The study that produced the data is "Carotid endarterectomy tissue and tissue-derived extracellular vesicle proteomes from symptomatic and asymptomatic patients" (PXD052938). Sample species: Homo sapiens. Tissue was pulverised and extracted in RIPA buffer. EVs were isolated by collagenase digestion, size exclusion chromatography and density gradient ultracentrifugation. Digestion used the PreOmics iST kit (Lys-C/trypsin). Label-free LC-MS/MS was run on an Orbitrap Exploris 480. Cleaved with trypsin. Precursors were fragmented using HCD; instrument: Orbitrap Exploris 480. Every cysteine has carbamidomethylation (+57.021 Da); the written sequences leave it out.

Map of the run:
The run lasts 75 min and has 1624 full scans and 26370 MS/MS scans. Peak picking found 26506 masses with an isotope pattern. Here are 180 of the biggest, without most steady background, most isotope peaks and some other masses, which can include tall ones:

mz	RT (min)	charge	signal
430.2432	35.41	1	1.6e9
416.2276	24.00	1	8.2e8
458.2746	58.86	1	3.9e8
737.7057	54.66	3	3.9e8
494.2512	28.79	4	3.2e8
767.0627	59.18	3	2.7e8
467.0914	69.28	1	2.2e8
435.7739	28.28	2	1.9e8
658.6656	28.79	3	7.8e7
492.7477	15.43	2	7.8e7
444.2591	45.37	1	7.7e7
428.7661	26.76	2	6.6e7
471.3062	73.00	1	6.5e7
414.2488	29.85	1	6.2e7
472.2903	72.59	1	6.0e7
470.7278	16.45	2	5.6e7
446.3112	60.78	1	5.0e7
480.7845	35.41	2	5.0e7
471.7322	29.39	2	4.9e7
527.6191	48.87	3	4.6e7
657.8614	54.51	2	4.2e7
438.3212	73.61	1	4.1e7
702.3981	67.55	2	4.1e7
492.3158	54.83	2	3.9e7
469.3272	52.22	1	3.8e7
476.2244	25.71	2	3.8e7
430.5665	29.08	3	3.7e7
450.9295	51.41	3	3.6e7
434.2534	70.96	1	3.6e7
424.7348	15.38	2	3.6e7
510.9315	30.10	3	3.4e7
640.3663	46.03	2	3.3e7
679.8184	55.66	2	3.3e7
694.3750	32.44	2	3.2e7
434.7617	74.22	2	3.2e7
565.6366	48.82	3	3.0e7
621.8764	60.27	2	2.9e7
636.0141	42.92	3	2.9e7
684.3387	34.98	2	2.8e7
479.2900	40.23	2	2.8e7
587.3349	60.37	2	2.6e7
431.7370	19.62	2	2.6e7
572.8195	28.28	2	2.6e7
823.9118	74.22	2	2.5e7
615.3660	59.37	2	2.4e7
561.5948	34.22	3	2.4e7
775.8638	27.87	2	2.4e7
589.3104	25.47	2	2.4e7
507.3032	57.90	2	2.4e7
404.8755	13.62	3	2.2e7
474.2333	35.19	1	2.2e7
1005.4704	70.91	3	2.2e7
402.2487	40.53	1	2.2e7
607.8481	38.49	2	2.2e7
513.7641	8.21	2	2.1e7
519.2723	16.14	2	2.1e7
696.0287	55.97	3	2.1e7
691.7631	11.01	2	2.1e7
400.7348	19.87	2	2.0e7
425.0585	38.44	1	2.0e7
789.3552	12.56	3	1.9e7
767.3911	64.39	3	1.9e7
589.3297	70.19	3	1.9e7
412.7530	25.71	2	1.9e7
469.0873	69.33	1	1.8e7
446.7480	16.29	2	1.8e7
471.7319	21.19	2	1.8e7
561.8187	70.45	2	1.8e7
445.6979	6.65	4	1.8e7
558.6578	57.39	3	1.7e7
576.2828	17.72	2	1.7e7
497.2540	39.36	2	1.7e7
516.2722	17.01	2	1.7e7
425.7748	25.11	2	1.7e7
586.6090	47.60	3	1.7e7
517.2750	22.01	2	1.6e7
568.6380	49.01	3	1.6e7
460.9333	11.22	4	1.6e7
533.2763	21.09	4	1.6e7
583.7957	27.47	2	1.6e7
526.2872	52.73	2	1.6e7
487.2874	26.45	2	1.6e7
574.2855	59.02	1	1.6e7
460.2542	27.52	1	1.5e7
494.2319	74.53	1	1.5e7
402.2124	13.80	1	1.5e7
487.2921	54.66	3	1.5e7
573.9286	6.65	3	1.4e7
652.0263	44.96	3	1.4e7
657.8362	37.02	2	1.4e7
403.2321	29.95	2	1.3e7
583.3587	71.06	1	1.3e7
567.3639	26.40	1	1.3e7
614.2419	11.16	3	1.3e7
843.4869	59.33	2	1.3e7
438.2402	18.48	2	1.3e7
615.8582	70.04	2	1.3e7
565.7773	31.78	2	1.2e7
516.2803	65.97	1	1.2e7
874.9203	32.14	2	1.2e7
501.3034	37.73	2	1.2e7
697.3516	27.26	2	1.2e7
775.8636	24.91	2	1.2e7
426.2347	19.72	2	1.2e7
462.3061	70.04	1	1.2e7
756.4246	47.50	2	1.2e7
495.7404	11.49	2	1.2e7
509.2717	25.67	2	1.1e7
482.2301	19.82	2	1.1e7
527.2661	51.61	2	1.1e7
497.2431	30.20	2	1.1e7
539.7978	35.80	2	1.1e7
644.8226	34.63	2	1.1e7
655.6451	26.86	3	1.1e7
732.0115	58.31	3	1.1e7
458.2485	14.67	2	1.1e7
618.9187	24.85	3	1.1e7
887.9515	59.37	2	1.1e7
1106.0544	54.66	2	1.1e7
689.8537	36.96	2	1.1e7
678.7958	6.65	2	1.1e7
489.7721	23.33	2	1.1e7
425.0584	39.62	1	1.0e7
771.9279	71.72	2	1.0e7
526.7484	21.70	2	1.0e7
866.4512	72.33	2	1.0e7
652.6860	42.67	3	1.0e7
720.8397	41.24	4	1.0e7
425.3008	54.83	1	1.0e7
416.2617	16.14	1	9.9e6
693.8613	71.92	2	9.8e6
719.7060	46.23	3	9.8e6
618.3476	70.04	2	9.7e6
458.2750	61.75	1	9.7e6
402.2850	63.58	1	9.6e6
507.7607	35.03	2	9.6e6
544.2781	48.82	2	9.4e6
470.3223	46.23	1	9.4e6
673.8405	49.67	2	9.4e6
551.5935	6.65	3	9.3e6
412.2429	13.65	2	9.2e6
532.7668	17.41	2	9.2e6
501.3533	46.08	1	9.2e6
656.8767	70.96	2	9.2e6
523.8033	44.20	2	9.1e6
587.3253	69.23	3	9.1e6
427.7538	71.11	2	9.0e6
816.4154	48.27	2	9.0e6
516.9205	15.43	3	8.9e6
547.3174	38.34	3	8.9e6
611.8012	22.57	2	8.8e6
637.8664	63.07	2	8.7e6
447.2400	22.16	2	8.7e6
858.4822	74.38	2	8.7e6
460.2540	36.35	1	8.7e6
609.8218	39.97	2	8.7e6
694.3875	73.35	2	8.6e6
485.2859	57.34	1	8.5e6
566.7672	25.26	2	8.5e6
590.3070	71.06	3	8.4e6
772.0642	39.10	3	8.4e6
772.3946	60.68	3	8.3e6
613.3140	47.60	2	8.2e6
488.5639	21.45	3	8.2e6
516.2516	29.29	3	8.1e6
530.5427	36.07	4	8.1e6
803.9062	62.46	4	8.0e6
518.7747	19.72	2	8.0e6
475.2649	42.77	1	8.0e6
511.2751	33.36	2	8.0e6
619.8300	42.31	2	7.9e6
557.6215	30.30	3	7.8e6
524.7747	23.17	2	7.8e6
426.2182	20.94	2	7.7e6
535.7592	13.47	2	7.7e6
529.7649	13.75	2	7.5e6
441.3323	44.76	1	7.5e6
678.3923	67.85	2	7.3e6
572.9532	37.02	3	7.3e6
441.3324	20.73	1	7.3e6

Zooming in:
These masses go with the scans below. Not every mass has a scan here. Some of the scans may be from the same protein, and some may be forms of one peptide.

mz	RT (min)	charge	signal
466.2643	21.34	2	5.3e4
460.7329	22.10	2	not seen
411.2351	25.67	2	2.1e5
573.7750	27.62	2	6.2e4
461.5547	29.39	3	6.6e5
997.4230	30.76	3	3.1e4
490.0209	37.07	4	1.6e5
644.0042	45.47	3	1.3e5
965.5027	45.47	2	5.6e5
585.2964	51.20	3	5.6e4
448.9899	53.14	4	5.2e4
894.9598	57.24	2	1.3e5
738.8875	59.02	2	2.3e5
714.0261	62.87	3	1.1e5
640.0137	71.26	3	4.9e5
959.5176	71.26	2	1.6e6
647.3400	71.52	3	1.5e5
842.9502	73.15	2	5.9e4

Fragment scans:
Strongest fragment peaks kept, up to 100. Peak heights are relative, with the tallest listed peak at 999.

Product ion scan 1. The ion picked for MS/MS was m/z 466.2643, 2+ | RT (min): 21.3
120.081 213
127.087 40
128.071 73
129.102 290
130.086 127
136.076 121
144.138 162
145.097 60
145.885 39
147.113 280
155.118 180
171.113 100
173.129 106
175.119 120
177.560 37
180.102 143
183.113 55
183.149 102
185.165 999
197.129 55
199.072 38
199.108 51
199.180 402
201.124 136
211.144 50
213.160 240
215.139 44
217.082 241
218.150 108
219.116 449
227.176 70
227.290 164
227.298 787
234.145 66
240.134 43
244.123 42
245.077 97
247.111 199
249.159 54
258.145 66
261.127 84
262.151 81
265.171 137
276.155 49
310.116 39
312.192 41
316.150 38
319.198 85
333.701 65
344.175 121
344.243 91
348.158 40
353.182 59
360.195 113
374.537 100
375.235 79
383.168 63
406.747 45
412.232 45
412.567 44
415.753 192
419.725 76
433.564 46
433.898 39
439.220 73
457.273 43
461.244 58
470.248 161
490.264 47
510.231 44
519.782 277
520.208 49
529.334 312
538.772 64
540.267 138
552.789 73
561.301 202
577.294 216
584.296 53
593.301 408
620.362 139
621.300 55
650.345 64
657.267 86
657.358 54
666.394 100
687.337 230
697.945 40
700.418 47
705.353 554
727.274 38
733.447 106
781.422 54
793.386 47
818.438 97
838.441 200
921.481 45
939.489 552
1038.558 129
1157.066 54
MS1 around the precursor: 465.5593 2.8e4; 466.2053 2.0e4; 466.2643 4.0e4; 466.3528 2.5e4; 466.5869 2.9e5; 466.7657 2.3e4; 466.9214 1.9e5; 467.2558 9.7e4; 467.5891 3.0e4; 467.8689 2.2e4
Annotated peaks: 175.119 (y1 +R), 262.151 (y2 +S), 375.235 (y3 +L), 490.264 (y4 +D), 577.294 (y5 +S), 705.353 (y6 +Q), 353.182 (y6++), 818.438 (y7 +L), 227.176 (b2 +LL), 687.337 (y6-H2O), 344.175 (y6-H2O++), 540.267 (b5-NH3), 199.180 (a2)
Candidate: LLQSDLSR (0.99)

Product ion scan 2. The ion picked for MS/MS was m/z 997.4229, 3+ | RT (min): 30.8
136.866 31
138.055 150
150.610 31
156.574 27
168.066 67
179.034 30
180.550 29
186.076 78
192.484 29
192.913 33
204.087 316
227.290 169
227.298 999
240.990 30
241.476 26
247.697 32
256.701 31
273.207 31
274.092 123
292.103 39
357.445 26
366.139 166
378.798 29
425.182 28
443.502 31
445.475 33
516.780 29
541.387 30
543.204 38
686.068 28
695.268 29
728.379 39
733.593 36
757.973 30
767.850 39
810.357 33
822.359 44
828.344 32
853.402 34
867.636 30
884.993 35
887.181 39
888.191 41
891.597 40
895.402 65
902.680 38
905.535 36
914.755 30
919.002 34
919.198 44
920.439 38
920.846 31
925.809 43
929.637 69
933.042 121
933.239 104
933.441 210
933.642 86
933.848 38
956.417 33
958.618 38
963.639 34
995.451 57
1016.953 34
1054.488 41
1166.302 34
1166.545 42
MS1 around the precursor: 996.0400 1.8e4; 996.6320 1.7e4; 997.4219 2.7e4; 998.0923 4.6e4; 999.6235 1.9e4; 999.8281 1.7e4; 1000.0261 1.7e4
Annotated peaks: nothing assigned
Candidate: no confident match

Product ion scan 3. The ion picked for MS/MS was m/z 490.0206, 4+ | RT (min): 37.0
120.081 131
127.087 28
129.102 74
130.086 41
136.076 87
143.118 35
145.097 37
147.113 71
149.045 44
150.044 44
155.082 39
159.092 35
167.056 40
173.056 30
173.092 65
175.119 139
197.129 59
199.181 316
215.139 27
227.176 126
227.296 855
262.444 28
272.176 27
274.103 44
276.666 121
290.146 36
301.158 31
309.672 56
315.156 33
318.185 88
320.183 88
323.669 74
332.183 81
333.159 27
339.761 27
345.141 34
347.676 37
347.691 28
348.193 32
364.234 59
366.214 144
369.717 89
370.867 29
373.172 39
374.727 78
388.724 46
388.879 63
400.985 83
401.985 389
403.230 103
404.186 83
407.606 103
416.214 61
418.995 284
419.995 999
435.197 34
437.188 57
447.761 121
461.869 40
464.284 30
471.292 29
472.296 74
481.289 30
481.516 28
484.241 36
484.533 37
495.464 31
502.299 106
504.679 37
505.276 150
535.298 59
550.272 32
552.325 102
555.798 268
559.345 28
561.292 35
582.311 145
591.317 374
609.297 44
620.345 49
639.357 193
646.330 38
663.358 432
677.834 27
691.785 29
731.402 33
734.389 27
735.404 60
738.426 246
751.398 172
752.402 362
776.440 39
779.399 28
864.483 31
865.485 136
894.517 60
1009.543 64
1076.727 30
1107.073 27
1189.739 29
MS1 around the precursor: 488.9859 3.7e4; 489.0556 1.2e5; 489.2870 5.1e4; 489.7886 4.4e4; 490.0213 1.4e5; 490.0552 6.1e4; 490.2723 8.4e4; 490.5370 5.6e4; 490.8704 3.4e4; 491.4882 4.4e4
Annotated peaks: 175.119 (y1 +R), 290.146 (y2 +D), 403.230 (y3 +I), 502.299 (y4 +V), 639.357 (y5 +H), 320.183 (y5++), 738.426 (y6 +V), 369.717 (y6++), 894.517 (y8 +GV), 447.761 (y8++), 1009.543 (y9 +N[+0.9840]), 505.276 (y9++), 555.798 (y10++ +T), 370.867 (y10+++), 591.317 (y11++ +A), 227.176 (b2 +II), 364.234 (b3 +H), 535.298 (b5 +GN), 663.358 (b6 +Q), 332.183 (b6++), 776.440 (b7 +I), 388.724 (b7++), 582.311 (y11-H2O++), 646.330 (b6-NH3), 323.669 (b6-NH3++), 199.181 (a2), 274.103 (internal TN[+0.9840]G), 345.141 (internal ATN[+0.9840]G), 373.172 (internal TN[+0.9840]GV), 437.188 (internal HGNQ)
Candidate: IIHGNQIATN[+0.9840]GVVHVIDR (0.99)

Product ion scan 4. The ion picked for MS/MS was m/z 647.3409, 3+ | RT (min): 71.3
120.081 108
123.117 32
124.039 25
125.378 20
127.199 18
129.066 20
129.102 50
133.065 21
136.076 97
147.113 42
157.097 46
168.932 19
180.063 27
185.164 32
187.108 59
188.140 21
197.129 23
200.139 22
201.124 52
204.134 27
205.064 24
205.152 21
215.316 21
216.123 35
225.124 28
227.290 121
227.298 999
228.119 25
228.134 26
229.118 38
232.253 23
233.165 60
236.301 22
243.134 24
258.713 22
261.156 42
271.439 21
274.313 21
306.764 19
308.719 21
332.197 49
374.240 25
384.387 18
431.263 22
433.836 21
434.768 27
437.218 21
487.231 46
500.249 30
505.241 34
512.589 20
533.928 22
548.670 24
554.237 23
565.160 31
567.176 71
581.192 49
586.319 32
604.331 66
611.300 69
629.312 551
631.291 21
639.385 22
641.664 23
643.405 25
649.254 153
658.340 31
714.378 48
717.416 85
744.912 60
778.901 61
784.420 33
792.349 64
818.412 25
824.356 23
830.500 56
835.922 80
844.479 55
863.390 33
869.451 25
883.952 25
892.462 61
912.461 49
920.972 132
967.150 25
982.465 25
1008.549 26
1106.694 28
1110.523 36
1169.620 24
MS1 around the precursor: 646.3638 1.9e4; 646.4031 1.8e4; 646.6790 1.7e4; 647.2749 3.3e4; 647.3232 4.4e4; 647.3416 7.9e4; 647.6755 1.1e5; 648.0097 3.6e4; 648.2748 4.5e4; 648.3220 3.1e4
Annotated peaks: 147.113 (y1 +K), 204.134 (y2 +G), 261.156 (y3 +G), 374.240 (y4 +I), 604.331 (y6 +ET), 717.416 (y7 +L), 830.500 (y8 +I), 778.901 (y14++), 835.922 (y15++ +N), 892.462 (y16++ +L), 920.972 (y17++ +G), 157.097 (b2 +VG), 982.465 (b9), 1110.523 (b10 +Q), 187.108 (y2-NH3), 586.319 (y6-H2O), 883.952 (y16-NH3++), 912.461 (y17-NH3++), 129.102 (a2), 641.664 (p-NH3+++), 228.134 (internal IGG), 136.076 (Y immonium)
Candidate: VGLNELYNGQILETIGGK with a sodium ion in place of a proton (+21.982 Da); the site is not settled (0.90)

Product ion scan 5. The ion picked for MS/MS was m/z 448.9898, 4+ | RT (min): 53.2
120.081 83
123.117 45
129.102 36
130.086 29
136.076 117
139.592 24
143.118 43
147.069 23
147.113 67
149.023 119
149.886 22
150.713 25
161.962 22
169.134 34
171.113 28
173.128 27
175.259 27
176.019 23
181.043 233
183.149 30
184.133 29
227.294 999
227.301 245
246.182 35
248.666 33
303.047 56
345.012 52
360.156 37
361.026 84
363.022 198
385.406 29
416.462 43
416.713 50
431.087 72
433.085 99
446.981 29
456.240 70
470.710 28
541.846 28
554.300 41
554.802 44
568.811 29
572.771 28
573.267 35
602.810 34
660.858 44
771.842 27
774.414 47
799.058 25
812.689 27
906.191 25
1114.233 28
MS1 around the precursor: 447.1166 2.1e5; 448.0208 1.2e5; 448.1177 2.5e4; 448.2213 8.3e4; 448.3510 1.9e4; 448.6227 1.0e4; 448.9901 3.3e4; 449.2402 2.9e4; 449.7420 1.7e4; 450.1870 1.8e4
Annotated peaks: 147.113 (y1 +K), 246.182 (y2 +V), 248.666 (y4++ +LH), 774.414 (y6 +YD), 456.240 (y7++ +H), 554.300 (y9++ +PV), 660.858 (y11++ +VN), 129.102 (y1-H2O), 130.086 (y1-NH3), 602.810 (y10-NH3++), 183.149 (a2), 120.081 (F immonium), 136.076 (Y immonium), 554.802 (y9++ M+1)
Candidate: LPDFVNPVHYDLHVK (0.98)

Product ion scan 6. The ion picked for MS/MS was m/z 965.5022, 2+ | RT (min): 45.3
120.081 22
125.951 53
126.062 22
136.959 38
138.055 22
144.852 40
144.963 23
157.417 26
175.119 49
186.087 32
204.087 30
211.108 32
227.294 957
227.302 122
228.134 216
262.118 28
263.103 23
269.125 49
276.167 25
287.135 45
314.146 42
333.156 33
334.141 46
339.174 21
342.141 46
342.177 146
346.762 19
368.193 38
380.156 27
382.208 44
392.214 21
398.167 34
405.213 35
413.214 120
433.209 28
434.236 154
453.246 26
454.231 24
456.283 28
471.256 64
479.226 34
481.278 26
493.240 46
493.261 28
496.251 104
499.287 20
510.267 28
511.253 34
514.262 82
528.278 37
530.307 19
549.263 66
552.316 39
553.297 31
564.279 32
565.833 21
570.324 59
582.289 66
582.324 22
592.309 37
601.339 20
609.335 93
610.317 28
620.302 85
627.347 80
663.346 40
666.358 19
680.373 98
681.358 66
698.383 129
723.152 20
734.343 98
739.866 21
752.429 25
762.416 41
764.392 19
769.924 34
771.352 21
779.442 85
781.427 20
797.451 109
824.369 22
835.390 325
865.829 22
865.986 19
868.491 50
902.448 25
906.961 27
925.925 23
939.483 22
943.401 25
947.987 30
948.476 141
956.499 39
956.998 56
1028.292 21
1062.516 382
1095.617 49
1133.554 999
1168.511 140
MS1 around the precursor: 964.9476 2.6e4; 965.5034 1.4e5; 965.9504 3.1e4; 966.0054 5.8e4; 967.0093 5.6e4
Annotated peaks: 175.119 (y1 +R), 276.167 (y2 +T), 434.236 (y4 +SA), 549.263 (y5 +D), 620.302 (y6 +A), 734.343 (y7 +N), 835.390 (y8 +T), 948.476 (y9 +I), 1062.516 (y10 +N), 1133.554 (y11 +A), 228.134 (b2 +VQ), 342.177 (b3 +N), 413.214 (b4 +A), 514.262 (b5 +T), 627.347 (b6 +L), 698.383 (b7 +A), 797.451 (b8 +V), 868.491 (b9 +A), 1095.617 (b11 +NI), 906.961 (y18-H2O++), 211.108 (b2-NH3), 496.251 (b5-H2O), 609.335 (b6-H2O), 610.317 (b6-NH3), 680.373 (b7-H2O), 681.358 (b7-NH3), 779.442 (b8-H2O), 956.499 (p-H2O++), 956.998 (p-NH3++), 186.087 (internal NA), 269.125 (internal NAT-H2O), 287.135 (internal NAT), 314.146 (internal QNA)
Candidate: VQNATLAVANITNADSATR (0.99)

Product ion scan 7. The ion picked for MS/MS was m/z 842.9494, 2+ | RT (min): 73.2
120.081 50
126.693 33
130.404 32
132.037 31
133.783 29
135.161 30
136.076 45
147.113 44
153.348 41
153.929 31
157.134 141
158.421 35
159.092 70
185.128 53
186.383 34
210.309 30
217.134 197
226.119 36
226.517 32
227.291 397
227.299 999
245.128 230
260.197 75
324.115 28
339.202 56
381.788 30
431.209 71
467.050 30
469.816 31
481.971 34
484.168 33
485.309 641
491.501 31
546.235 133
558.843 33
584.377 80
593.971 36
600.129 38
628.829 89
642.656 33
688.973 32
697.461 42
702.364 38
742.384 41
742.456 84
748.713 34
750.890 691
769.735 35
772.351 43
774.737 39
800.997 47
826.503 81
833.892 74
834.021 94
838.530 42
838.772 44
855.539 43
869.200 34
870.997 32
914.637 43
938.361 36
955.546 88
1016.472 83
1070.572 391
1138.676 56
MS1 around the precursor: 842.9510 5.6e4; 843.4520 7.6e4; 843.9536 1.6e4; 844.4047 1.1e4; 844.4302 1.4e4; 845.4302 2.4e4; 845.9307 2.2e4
Annotated peaks: 147.113 (y1 +K), 260.197 (y2 +I), 485.309 (y4 +PQ), 584.377 (y5 +V), 697.461 (y6 +I), 826.503 (y7 +E), 955.546 (y8 +E), 1070.572 (y9 +N[+0.9840]), 628.829 (y10++ +W), 702.364 (y11++ +F), 750.890 (y12++ +P), 185.128 (b2 +AL), 742.384 (y12-NH3++), 157.134 (a2), 217.134 (internal PF-CO), 226.119 (internal PQ), 245.128 (internal PF), 339.202 (internal PQI), 431.209 (internal PFW), 546.235 (internal PFWN[+0.9840]), 120.081 (F immonium), 159.092 (W immonium)
Candidate: ALPFWN[+0.9840]EEIVPQIK (0.99)

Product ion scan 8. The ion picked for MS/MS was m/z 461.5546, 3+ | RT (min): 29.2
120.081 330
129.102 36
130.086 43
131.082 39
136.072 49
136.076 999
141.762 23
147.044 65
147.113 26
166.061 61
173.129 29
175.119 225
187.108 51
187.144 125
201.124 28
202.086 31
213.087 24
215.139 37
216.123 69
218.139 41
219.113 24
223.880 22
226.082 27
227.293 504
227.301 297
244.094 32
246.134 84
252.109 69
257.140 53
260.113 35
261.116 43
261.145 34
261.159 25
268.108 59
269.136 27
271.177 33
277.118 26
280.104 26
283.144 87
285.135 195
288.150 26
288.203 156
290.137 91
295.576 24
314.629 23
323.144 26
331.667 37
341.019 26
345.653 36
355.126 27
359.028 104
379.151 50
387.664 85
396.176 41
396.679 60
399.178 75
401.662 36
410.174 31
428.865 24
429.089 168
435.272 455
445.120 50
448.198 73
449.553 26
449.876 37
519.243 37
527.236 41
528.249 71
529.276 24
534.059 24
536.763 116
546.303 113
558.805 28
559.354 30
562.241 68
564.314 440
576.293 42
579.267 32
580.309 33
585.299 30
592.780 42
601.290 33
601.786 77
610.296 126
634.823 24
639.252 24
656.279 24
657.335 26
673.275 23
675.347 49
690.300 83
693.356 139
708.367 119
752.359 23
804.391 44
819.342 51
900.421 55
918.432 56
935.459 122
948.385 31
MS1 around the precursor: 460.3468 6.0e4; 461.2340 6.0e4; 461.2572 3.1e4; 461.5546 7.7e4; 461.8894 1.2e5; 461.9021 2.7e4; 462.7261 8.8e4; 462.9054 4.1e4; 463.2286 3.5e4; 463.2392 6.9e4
Annotated peaks: 175.119 (y1 +R), 288.203 (y2 +L), 435.272 (y3 +F), 218.139 (y3++), 564.314 (y4 +E), 693.356 (y5 +E), 935.459 (y7 +NQ), 536.763 (y8++ +H), 610.296 (y9++ +F), 448.198 (b3 +YFH), 562.241 (b4 +N), 690.300 (b5 +Q), 345.653 (b5++), 819.342 (b6 +E), 410.174 (b6++), 948.385 (b7 +E), 271.177 (y2-NH3), 546.303 (y4-H2O), 675.347 (y5-H2O), 804.391 (y6-NH3), 918.432 (y7-NH3), 528.249 (y8-NH3++), 601.290 (y9-H2O++), 601.786 (y9-NH3++), 673.275 (b5-NH3), 401.662 (b6-NH3++), 283.144 (a2), 252.109 (internal HN), 257.140 (internal FH-CO), 261.159 (internal FL), 277.118 (internal EF), 285.135 (internal FH), 399.178 (internal FHN), 519.243 (internal EEFL), 527.236 (internal FHNQ), 120.081 (F immonium), 136.076 (Y immonium)
Candidate: YFHNQEEFLR (0.99)

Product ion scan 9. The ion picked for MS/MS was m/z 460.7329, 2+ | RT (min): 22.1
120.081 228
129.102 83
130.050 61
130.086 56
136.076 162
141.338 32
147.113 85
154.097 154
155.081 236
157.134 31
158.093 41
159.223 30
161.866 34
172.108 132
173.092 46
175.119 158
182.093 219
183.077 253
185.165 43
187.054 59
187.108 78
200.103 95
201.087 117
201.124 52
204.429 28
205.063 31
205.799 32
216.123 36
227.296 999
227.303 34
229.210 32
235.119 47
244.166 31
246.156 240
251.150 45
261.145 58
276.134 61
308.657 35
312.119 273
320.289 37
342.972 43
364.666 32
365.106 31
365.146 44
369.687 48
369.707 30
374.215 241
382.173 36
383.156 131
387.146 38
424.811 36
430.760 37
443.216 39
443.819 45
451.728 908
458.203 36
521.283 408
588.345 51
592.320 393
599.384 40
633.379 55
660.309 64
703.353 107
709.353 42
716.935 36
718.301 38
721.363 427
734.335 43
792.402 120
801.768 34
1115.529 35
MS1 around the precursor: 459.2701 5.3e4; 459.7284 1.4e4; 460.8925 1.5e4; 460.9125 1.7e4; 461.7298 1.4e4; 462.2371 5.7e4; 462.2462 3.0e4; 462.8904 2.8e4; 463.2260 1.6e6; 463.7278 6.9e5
Annotated peaks: 175.119 (y1 +R), 246.156 (y2 +A), 374.215 (y3 +Q), 521.283 (y4 +F), 261.145 (y4++), 592.320 (y5 +A), 721.363 (y6 +E), 792.402 (y7 +A), 200.103 (b2 +QA), 158.093 (y1-NH3), 703.353 (y6-H2O), 182.093 (b2-H2O), 183.077 (b2-NH3), 312.119 (b3-NH3), 382.173 (b4-H2O), 383.156 (b4-NH3), 172.108 (a2), 451.728 (p-H2O++), 173.092 (internal AE-CO), 201.087 (internal AE), 276.134 (internal FQ), 120.081 (F immonium)
Candidate: QAEAFQAR (0.99)

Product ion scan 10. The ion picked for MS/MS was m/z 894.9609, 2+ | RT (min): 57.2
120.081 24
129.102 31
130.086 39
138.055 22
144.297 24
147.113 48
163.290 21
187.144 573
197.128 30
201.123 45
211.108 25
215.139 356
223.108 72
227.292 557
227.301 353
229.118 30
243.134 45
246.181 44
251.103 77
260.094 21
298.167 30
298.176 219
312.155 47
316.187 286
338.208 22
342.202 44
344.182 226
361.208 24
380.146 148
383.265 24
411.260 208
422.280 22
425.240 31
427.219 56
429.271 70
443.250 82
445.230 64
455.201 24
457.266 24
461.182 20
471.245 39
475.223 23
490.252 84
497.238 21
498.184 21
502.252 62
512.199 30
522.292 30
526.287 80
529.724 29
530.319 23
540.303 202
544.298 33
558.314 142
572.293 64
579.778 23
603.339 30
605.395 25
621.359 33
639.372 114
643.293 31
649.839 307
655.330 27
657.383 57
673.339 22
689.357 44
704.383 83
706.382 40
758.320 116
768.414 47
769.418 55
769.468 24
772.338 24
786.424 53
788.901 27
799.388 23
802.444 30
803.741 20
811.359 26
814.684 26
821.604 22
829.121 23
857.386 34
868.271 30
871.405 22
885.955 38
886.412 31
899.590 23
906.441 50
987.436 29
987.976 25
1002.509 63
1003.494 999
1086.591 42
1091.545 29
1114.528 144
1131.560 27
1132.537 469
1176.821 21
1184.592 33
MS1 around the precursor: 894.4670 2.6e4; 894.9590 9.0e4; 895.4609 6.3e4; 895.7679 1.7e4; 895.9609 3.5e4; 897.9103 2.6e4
Annotated peaks: 147.113 (y1 +K), 246.181 (y2 +V), 361.208 (y3 +N[+0.9840]), 490.252 (y4 +E), 603.339 (y5 +I), 704.383 (y6 +T), 906.441 (y8 +SD), 1003.494 (y9 +P), 502.252 (y9++), 1132.537 (y10 +E), 215.139 (b2 +TI), 316.187 (b3 +T), 429.271 (b4 +L), 558.314 (b5 +E), 657.383 (b6 +V), 786.424 (b7 +E), 129.102 (y1-H2O), 130.086 (y1-NH3), 344.182 (y3-NH3), 1114.528 (y10-H2O), 197.128 (b2-H2O), 298.176 (b3-H2O), 411.260 (b4-H2O), 540.303 (b5-H2O), 639.372 (b6-H2O), 768.414 (b7-H2O), 187.144 (a2), 530.319 (a5), 885.955 (p-H2O++), 201.123 (internal EV-CO), 211.108 (internal EV-H2O), 229.118 (internal EV), 243.134 (internal LE), 342.202 (internal LEV), 443.250 (internal TLEV), 457.266 (internal ITLE), 471.245 (internal LEVE), 643.293 (internal PSDTIE)
Candidate: TITLEVEPSDTIEN[+0.9840]VK (0.99)

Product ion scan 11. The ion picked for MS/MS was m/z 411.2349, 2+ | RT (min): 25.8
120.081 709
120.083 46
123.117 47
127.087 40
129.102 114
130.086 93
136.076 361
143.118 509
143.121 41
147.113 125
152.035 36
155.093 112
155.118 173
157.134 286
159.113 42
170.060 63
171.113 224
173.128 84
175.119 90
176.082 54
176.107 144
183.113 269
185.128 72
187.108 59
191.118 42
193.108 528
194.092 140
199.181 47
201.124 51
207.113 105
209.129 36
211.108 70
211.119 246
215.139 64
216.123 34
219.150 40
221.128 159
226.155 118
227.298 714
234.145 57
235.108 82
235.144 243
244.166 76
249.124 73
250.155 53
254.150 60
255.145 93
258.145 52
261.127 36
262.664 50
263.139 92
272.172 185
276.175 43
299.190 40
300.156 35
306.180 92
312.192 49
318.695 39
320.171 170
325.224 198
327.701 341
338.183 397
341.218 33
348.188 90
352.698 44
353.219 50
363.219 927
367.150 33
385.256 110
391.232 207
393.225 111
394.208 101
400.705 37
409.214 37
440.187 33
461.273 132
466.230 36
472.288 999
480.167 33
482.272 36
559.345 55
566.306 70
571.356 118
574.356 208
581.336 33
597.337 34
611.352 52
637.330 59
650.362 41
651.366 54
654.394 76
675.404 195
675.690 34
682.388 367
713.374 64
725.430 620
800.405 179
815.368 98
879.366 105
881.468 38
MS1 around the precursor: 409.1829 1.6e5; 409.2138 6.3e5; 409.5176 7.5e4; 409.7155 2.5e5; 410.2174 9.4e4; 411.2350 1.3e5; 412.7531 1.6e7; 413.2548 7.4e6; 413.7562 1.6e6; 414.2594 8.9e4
Annotated peaks: nothing assigned
Candidate: unknown

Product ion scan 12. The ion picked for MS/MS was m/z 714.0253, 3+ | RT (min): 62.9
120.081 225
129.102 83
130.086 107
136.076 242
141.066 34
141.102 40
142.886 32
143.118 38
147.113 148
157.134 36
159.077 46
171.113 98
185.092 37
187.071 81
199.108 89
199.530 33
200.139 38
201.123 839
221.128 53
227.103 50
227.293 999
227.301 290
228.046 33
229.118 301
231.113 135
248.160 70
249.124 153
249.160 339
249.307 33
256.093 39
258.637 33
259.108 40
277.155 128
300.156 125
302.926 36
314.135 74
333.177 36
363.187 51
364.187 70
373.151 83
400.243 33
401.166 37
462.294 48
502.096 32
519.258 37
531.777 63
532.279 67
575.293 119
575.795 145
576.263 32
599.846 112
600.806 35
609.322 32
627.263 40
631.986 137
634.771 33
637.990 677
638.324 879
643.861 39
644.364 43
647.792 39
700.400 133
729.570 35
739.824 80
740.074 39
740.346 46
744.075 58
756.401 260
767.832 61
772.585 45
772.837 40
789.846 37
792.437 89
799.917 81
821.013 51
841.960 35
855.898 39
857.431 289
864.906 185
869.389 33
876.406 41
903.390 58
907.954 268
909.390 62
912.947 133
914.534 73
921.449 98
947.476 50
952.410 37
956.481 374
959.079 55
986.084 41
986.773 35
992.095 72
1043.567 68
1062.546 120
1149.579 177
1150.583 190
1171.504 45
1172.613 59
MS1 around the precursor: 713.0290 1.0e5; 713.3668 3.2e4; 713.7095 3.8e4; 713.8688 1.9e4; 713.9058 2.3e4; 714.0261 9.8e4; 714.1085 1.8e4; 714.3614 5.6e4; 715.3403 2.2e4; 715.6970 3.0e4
Annotated peaks: 147.113 (y1 +K), 248.160 (y2 +T), 462.294 (y4 +TI), 700.400 (y6 +TH), 914.534 (y8 +TL), 1043.567 (y9 +E), 1172.613 (y10 +E), 756.401 (y13++ +PEL), 799.917 (y14++ +S), 857.431 (y15++ +N[+0.9840]), 907.954 (y16++ +T), 956.481 (y17++ +P), 637.990 (y17+++), 229.118 (b2 +DI), 129.102 (y1-H2O), 130.086 (y1-NH3), 947.476 (y17-H2O++), 201.123 (a2), 314.135 (internal PTN[+0.9840]), 401.166 (internal PTN[+0.9840]S), 627.263 (internal PTN[+0.9840]SPE), 638.324 (y17+++ M+1)
Candidate: DIPTN[+0.9840]SPELEETLTHTITK (0.99)

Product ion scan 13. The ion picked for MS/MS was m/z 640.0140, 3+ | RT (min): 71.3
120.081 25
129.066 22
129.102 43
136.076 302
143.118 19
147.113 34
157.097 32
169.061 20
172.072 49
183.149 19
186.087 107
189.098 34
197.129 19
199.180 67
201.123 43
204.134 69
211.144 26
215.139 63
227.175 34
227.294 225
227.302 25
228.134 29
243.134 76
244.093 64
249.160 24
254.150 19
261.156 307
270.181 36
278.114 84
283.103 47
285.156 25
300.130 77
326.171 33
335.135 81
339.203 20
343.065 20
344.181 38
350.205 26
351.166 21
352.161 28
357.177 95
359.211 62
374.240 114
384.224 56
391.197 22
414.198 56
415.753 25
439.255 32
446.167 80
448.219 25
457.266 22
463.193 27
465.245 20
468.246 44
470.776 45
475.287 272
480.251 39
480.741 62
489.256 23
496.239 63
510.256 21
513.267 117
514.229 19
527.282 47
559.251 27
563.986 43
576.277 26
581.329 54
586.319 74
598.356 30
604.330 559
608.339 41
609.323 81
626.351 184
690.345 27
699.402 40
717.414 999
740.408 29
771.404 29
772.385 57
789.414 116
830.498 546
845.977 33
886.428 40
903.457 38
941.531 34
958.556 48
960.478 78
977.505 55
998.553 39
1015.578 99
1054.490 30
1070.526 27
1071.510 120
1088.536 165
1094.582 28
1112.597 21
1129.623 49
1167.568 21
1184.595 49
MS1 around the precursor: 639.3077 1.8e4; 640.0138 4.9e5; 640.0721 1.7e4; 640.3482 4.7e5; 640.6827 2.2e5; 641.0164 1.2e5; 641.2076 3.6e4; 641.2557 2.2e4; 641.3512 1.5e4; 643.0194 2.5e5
Against scan 4, this peptide measures about 21.98 Da lighter. Recurring here: scan 4's b2, y1, y2, y3, y4, y6, y7 and y8. Shifted by that mass: scan 4's b9 to 960.478, b10 to 1088.536.
Annotated peaks: 147.113 (y1 +K), 204.134 (y2 +G), 261.156 (y3 +G), 374.240 (y4 +I), 475.287 (y5 +T), 604.330 (y6 +E), 717.414 (y7 +L), 359.211 (y7++), 830.498 (y8 +I), 415.753 (y8++), 958.556 (y9 +Q), 1015.578 (y10 +G), 1129.623 (y11 +N), 157.097 (b2 +VG), 270.181 (b3 +L), 384.224 (b4 +N), 513.267 (b5 +E), 626.351 (b6 +L), 789.414 (b7 +Y), 903.457 (b8 +N), 960.478 (b9 +G), 1088.536 (b10 +Q), 586.319 (y6-H2O), 699.402 (y7-H2O), 350.205 (y7-H2O++), 941.531 (y9-NH3), 470.776 (y9-H2O++), 998.553 (y10-NH3), 1112.597 (y11-NH3), 496.239 (b5-NH3), 608.339 (b6-H2O), 609.323 (b6-NH3), 771.404 (b7-H2O), 772.385 (b7-NH3), 886.428 (b8-NH3), 1070.526 (b10-H2O), 1071.510 (b10-NH3), 1184.595 (b11-NH3), 129.102 (a2), 598.356 (a6), 172.072 (internal NG), 186.087 (internal GQ), 197.129 (internal TI-H2O), 199.180 (internal IL-CO), 215.139 (internal TI), 227.175 (internal IL), 228.134 (internal LN), 243.134 (internal EL), 244.093 (internal NE), 278.114 (internal YN), 285.156 (internal GLN), 300.130 (internal NGQ), 326.171 (internal LET-H2O), 335.135 (internal YNG), 344.181 (internal LET), 357.177 (internal LNE), 391.197 (internal LYN), 414.198 (internal GLNE), 448.219 (internal LYNG), 457.266 (internal ILET), 463.193 (internal YNGQ), 136.076 (Y immonium)
Candidate: VGLNELYNGQILETIGGK (0.99)

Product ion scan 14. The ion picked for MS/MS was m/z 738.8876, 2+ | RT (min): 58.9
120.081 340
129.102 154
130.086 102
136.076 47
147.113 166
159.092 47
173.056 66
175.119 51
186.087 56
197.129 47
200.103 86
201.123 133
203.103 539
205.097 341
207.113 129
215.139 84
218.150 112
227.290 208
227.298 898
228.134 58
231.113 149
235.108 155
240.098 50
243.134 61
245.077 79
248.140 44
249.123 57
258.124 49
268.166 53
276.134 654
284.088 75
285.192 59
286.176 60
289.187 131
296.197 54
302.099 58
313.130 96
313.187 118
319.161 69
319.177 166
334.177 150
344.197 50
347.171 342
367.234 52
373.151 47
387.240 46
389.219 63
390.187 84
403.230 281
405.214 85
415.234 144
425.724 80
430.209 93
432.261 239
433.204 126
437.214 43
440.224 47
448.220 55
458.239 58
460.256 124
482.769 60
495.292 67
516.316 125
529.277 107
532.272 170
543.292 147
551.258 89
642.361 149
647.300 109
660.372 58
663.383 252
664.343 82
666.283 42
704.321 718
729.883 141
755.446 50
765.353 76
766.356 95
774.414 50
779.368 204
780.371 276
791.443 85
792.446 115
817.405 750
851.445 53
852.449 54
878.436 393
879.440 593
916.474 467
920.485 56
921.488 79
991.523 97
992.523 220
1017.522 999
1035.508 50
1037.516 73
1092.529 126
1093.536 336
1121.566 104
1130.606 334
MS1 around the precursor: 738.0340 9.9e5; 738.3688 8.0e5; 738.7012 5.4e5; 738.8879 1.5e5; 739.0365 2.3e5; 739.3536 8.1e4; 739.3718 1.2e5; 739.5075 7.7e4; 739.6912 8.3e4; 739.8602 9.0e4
Annotated peaks: 147.113 (y1 +K), 319.161 (y3 +GD), 433.204 (y4 +N), 532.272 (y5 +V), 647.300 (y6 +D), 704.321 (y7 +G), 817.405 (y8 +L), 916.474 (y9 +V), 1017.522 (y10 +T), 1130.606 (y11 +L), 205.097 (b2 +FG), 276.134 (b3 +A), 347.171 (b4 +A), 460.256 (b5 +L), 660.372 (b7 +TV), 129.102 (y1-H2O), 130.086 (y1-NH3), 258.124 (b3-H2O), 543.292 (b6-H2O), 642.361 (b7-H2O), 755.446 (b8-H2O), 248.140 (a3), 319.177 (a4), 432.261 (a5), 729.883 (p-H2O++), 200.103 (internal GAA), 268.166 (internal ALT-H2O), 286.176 (internal ALT), 313.187 (internal GAAL), 120.081 (F immonium)
Candidate: FGAALTVLGDVNGDK (0.99)

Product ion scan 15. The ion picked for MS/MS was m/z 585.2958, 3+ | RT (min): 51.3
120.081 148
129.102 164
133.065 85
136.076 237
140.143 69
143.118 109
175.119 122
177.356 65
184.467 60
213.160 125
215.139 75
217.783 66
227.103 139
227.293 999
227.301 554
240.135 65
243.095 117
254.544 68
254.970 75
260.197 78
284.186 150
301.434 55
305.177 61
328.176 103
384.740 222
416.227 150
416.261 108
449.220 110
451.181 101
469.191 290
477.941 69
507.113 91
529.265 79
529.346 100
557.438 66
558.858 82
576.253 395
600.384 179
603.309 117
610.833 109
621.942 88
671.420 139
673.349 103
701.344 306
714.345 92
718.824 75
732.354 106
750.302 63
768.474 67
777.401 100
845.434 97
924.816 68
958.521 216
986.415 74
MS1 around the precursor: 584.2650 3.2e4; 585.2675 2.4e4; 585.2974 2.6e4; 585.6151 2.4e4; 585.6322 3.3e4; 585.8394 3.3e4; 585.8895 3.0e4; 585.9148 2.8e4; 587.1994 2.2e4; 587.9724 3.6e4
Annotated peaks: 175.119 (y1 +R), 416.261 (y3 +QL), 529.346 (y4 +L), 600.384 (y5 +A), 671.420 (y6 +A), 768.474 (y7 +P), 384.740 (y7++), 610.833 (y11++), 777.401 (y14++ +SM[+15.9949]V), 986.415 (b9)
Candidate: EASM[+15.9949]VITESPAALQLR, carrying a sodium ion in place of a proton (+21.982 Da) at an undetermined site (0.90)

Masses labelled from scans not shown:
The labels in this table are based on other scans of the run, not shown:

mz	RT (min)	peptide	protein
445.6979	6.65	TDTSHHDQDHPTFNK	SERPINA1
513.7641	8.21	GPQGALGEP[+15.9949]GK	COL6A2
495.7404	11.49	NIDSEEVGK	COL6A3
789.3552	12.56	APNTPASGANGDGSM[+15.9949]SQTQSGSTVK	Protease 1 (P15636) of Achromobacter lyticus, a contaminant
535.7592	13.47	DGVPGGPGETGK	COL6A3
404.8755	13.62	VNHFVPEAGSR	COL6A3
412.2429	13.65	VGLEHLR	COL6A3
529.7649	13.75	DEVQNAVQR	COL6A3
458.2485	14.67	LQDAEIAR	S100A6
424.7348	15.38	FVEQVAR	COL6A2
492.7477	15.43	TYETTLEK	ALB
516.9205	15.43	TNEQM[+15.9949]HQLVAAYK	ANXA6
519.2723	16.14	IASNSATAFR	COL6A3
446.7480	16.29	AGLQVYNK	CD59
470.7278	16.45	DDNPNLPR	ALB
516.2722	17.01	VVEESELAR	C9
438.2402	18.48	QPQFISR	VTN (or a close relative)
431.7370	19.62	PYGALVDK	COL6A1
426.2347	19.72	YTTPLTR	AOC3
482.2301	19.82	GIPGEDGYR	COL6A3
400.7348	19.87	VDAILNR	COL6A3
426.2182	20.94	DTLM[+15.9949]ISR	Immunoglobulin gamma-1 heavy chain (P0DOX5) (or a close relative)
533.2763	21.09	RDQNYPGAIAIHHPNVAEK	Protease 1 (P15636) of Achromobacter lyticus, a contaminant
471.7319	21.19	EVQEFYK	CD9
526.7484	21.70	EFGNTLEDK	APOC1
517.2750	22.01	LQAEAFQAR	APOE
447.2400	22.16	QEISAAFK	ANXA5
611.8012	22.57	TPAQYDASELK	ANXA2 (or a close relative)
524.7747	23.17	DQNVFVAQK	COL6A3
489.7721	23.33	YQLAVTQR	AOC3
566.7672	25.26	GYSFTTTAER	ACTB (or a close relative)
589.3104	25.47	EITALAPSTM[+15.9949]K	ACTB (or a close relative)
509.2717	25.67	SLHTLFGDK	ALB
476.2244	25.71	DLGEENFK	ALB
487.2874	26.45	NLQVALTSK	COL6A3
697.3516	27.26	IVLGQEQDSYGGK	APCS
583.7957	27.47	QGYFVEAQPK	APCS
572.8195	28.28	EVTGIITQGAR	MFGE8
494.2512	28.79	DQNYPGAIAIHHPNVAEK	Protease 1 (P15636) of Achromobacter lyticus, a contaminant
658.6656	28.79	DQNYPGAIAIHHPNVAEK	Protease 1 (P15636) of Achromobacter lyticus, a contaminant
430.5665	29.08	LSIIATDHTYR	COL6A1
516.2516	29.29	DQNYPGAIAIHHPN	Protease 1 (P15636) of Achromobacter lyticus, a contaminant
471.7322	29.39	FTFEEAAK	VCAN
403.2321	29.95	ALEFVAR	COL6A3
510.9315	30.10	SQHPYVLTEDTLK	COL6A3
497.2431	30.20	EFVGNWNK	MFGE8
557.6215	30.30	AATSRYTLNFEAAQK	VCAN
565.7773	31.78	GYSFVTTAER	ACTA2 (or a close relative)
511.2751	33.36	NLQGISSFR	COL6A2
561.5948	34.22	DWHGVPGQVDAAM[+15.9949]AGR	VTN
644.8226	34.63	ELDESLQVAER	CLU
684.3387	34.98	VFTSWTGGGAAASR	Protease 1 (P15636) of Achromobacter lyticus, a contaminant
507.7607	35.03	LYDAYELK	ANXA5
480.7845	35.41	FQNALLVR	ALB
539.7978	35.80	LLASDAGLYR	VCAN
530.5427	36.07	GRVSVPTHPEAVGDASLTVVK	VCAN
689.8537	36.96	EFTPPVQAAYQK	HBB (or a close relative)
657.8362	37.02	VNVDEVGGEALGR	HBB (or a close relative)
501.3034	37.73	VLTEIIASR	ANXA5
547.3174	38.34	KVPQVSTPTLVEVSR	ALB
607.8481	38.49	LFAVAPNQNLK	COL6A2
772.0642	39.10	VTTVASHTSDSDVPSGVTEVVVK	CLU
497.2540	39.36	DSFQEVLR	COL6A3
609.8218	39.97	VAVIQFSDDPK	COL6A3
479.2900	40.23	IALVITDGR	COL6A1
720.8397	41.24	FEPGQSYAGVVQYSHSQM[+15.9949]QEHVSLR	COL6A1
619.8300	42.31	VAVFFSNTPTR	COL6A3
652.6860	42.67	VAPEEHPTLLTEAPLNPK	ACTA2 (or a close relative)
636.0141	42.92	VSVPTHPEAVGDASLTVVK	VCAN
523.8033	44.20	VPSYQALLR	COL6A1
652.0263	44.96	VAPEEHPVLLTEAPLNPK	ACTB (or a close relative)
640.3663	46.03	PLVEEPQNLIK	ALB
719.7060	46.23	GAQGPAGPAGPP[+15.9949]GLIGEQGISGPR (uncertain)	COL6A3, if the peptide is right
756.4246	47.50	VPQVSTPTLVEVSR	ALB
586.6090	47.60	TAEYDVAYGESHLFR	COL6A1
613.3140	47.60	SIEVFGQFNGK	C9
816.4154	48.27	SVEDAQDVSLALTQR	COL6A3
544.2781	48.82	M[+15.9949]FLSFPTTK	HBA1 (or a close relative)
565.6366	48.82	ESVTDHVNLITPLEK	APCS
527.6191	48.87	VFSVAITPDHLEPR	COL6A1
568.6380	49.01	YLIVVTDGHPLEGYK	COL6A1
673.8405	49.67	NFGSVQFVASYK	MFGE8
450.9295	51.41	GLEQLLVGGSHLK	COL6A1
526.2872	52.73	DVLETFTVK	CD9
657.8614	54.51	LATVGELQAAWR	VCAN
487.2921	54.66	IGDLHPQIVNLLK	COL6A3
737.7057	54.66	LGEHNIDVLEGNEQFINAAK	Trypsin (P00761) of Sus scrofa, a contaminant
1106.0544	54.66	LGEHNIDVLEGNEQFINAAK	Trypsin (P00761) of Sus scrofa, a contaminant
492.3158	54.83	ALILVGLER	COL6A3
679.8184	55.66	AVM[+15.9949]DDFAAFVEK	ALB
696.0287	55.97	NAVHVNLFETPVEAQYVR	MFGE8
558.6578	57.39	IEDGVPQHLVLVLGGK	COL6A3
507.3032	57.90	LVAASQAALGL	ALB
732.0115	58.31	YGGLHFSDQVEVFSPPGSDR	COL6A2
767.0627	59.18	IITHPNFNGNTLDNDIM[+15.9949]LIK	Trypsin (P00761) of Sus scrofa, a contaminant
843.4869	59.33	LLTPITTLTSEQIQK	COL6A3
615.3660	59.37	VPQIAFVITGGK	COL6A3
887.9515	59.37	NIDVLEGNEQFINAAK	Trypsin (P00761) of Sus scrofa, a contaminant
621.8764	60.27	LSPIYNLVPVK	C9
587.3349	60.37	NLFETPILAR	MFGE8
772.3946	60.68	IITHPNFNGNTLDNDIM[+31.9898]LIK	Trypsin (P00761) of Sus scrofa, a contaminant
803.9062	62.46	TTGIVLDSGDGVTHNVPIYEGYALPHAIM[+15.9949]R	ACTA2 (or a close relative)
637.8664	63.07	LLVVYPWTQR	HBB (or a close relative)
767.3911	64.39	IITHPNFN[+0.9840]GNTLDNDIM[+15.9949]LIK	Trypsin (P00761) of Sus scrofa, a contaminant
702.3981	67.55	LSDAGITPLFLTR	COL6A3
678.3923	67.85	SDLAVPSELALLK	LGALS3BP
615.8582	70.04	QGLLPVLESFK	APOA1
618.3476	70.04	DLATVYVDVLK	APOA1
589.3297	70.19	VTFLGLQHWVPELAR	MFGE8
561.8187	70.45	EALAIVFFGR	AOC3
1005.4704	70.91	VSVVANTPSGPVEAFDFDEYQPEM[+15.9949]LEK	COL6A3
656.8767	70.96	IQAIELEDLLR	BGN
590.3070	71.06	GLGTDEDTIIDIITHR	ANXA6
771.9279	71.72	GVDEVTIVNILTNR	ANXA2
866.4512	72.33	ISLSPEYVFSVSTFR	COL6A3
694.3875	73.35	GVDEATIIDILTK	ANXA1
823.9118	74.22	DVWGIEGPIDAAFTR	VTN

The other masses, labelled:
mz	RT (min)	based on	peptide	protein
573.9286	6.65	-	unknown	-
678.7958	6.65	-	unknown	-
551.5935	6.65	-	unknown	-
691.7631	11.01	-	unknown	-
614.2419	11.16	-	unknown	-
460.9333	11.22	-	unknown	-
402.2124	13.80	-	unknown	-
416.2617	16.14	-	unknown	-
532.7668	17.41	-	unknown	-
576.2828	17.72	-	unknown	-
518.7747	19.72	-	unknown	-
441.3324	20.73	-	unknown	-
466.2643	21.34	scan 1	LLQSDLSR	TGFB1I1
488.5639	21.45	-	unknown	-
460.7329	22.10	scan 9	QAEAFQAR	APOE
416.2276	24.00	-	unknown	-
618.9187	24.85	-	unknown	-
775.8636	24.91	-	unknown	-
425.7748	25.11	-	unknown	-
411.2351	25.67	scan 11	unknown	-
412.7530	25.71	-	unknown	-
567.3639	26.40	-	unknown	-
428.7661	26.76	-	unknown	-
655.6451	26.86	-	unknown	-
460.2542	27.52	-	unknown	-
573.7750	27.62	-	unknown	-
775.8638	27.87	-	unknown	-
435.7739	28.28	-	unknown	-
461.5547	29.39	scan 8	YFHNQEEFLR	HLA-DRB3
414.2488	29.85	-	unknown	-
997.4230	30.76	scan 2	unknown	-
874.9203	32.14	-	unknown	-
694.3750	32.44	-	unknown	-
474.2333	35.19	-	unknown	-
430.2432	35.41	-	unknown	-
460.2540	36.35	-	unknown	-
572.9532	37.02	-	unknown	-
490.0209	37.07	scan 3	IIHGNQIATN[+0.9840]GVVHVIDR	POSTN
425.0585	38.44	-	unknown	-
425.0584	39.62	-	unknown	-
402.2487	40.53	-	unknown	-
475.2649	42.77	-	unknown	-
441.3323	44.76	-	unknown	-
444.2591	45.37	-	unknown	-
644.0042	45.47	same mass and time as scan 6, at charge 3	VQNATLAVANITNADSATR	STOM
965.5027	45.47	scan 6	VQNATLAVANITNADSATR	STOM
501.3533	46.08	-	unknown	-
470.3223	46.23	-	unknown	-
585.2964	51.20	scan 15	EASM[+15.9949]VITESPAALQLR with a sodium ion in place of a proton (+21.982 Da); the site is not settled	STOM
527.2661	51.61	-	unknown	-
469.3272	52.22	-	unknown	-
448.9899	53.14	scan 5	LPDFVNPVHYDLHVK	ENPEP
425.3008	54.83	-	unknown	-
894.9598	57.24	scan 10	TITLEVEPSDTIEN[+0.9840]VK	UBC (or a close relative)
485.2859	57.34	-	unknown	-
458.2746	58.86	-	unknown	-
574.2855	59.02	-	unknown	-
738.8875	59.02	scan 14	FGAALTVLGDVNGDK	ITGAM (or a close relative)
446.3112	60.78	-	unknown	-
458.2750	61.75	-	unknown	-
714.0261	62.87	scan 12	DIPTN[+0.9840]SPELEETLTHTITK	KNG1
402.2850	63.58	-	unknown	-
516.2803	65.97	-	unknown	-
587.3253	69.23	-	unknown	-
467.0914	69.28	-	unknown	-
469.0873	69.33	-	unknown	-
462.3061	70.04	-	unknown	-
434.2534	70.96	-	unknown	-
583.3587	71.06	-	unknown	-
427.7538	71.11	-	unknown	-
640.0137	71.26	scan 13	VGLNELYNGQILETIGGK	POSTN
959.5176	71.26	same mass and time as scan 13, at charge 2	VGLNELYNGQILETIGGK	POSTN
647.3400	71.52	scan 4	VGLNELYNGQILETIGGK and a sodium ion in place of a proton (+21.982 Da), position not fixed by the fragments	POSTN
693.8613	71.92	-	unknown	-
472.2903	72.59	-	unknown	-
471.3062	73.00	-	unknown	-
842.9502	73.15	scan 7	ALPFWN[+0.9840]EEIVPQIK	PGAM1 (or a close relative)
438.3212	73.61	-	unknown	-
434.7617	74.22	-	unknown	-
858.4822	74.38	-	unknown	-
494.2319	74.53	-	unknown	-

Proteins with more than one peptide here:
- Scans 3, 4 and 13: 2 peptides of Periostin (POSTN, Q15063). These scans cover residues 211-228 and 438-455 of its 836 residues.
- Scans 6 and 15: 2 peptides of Stomatin (STOM, P27105). These scans cover residues 126-144 and 236-251 of its 288 residues.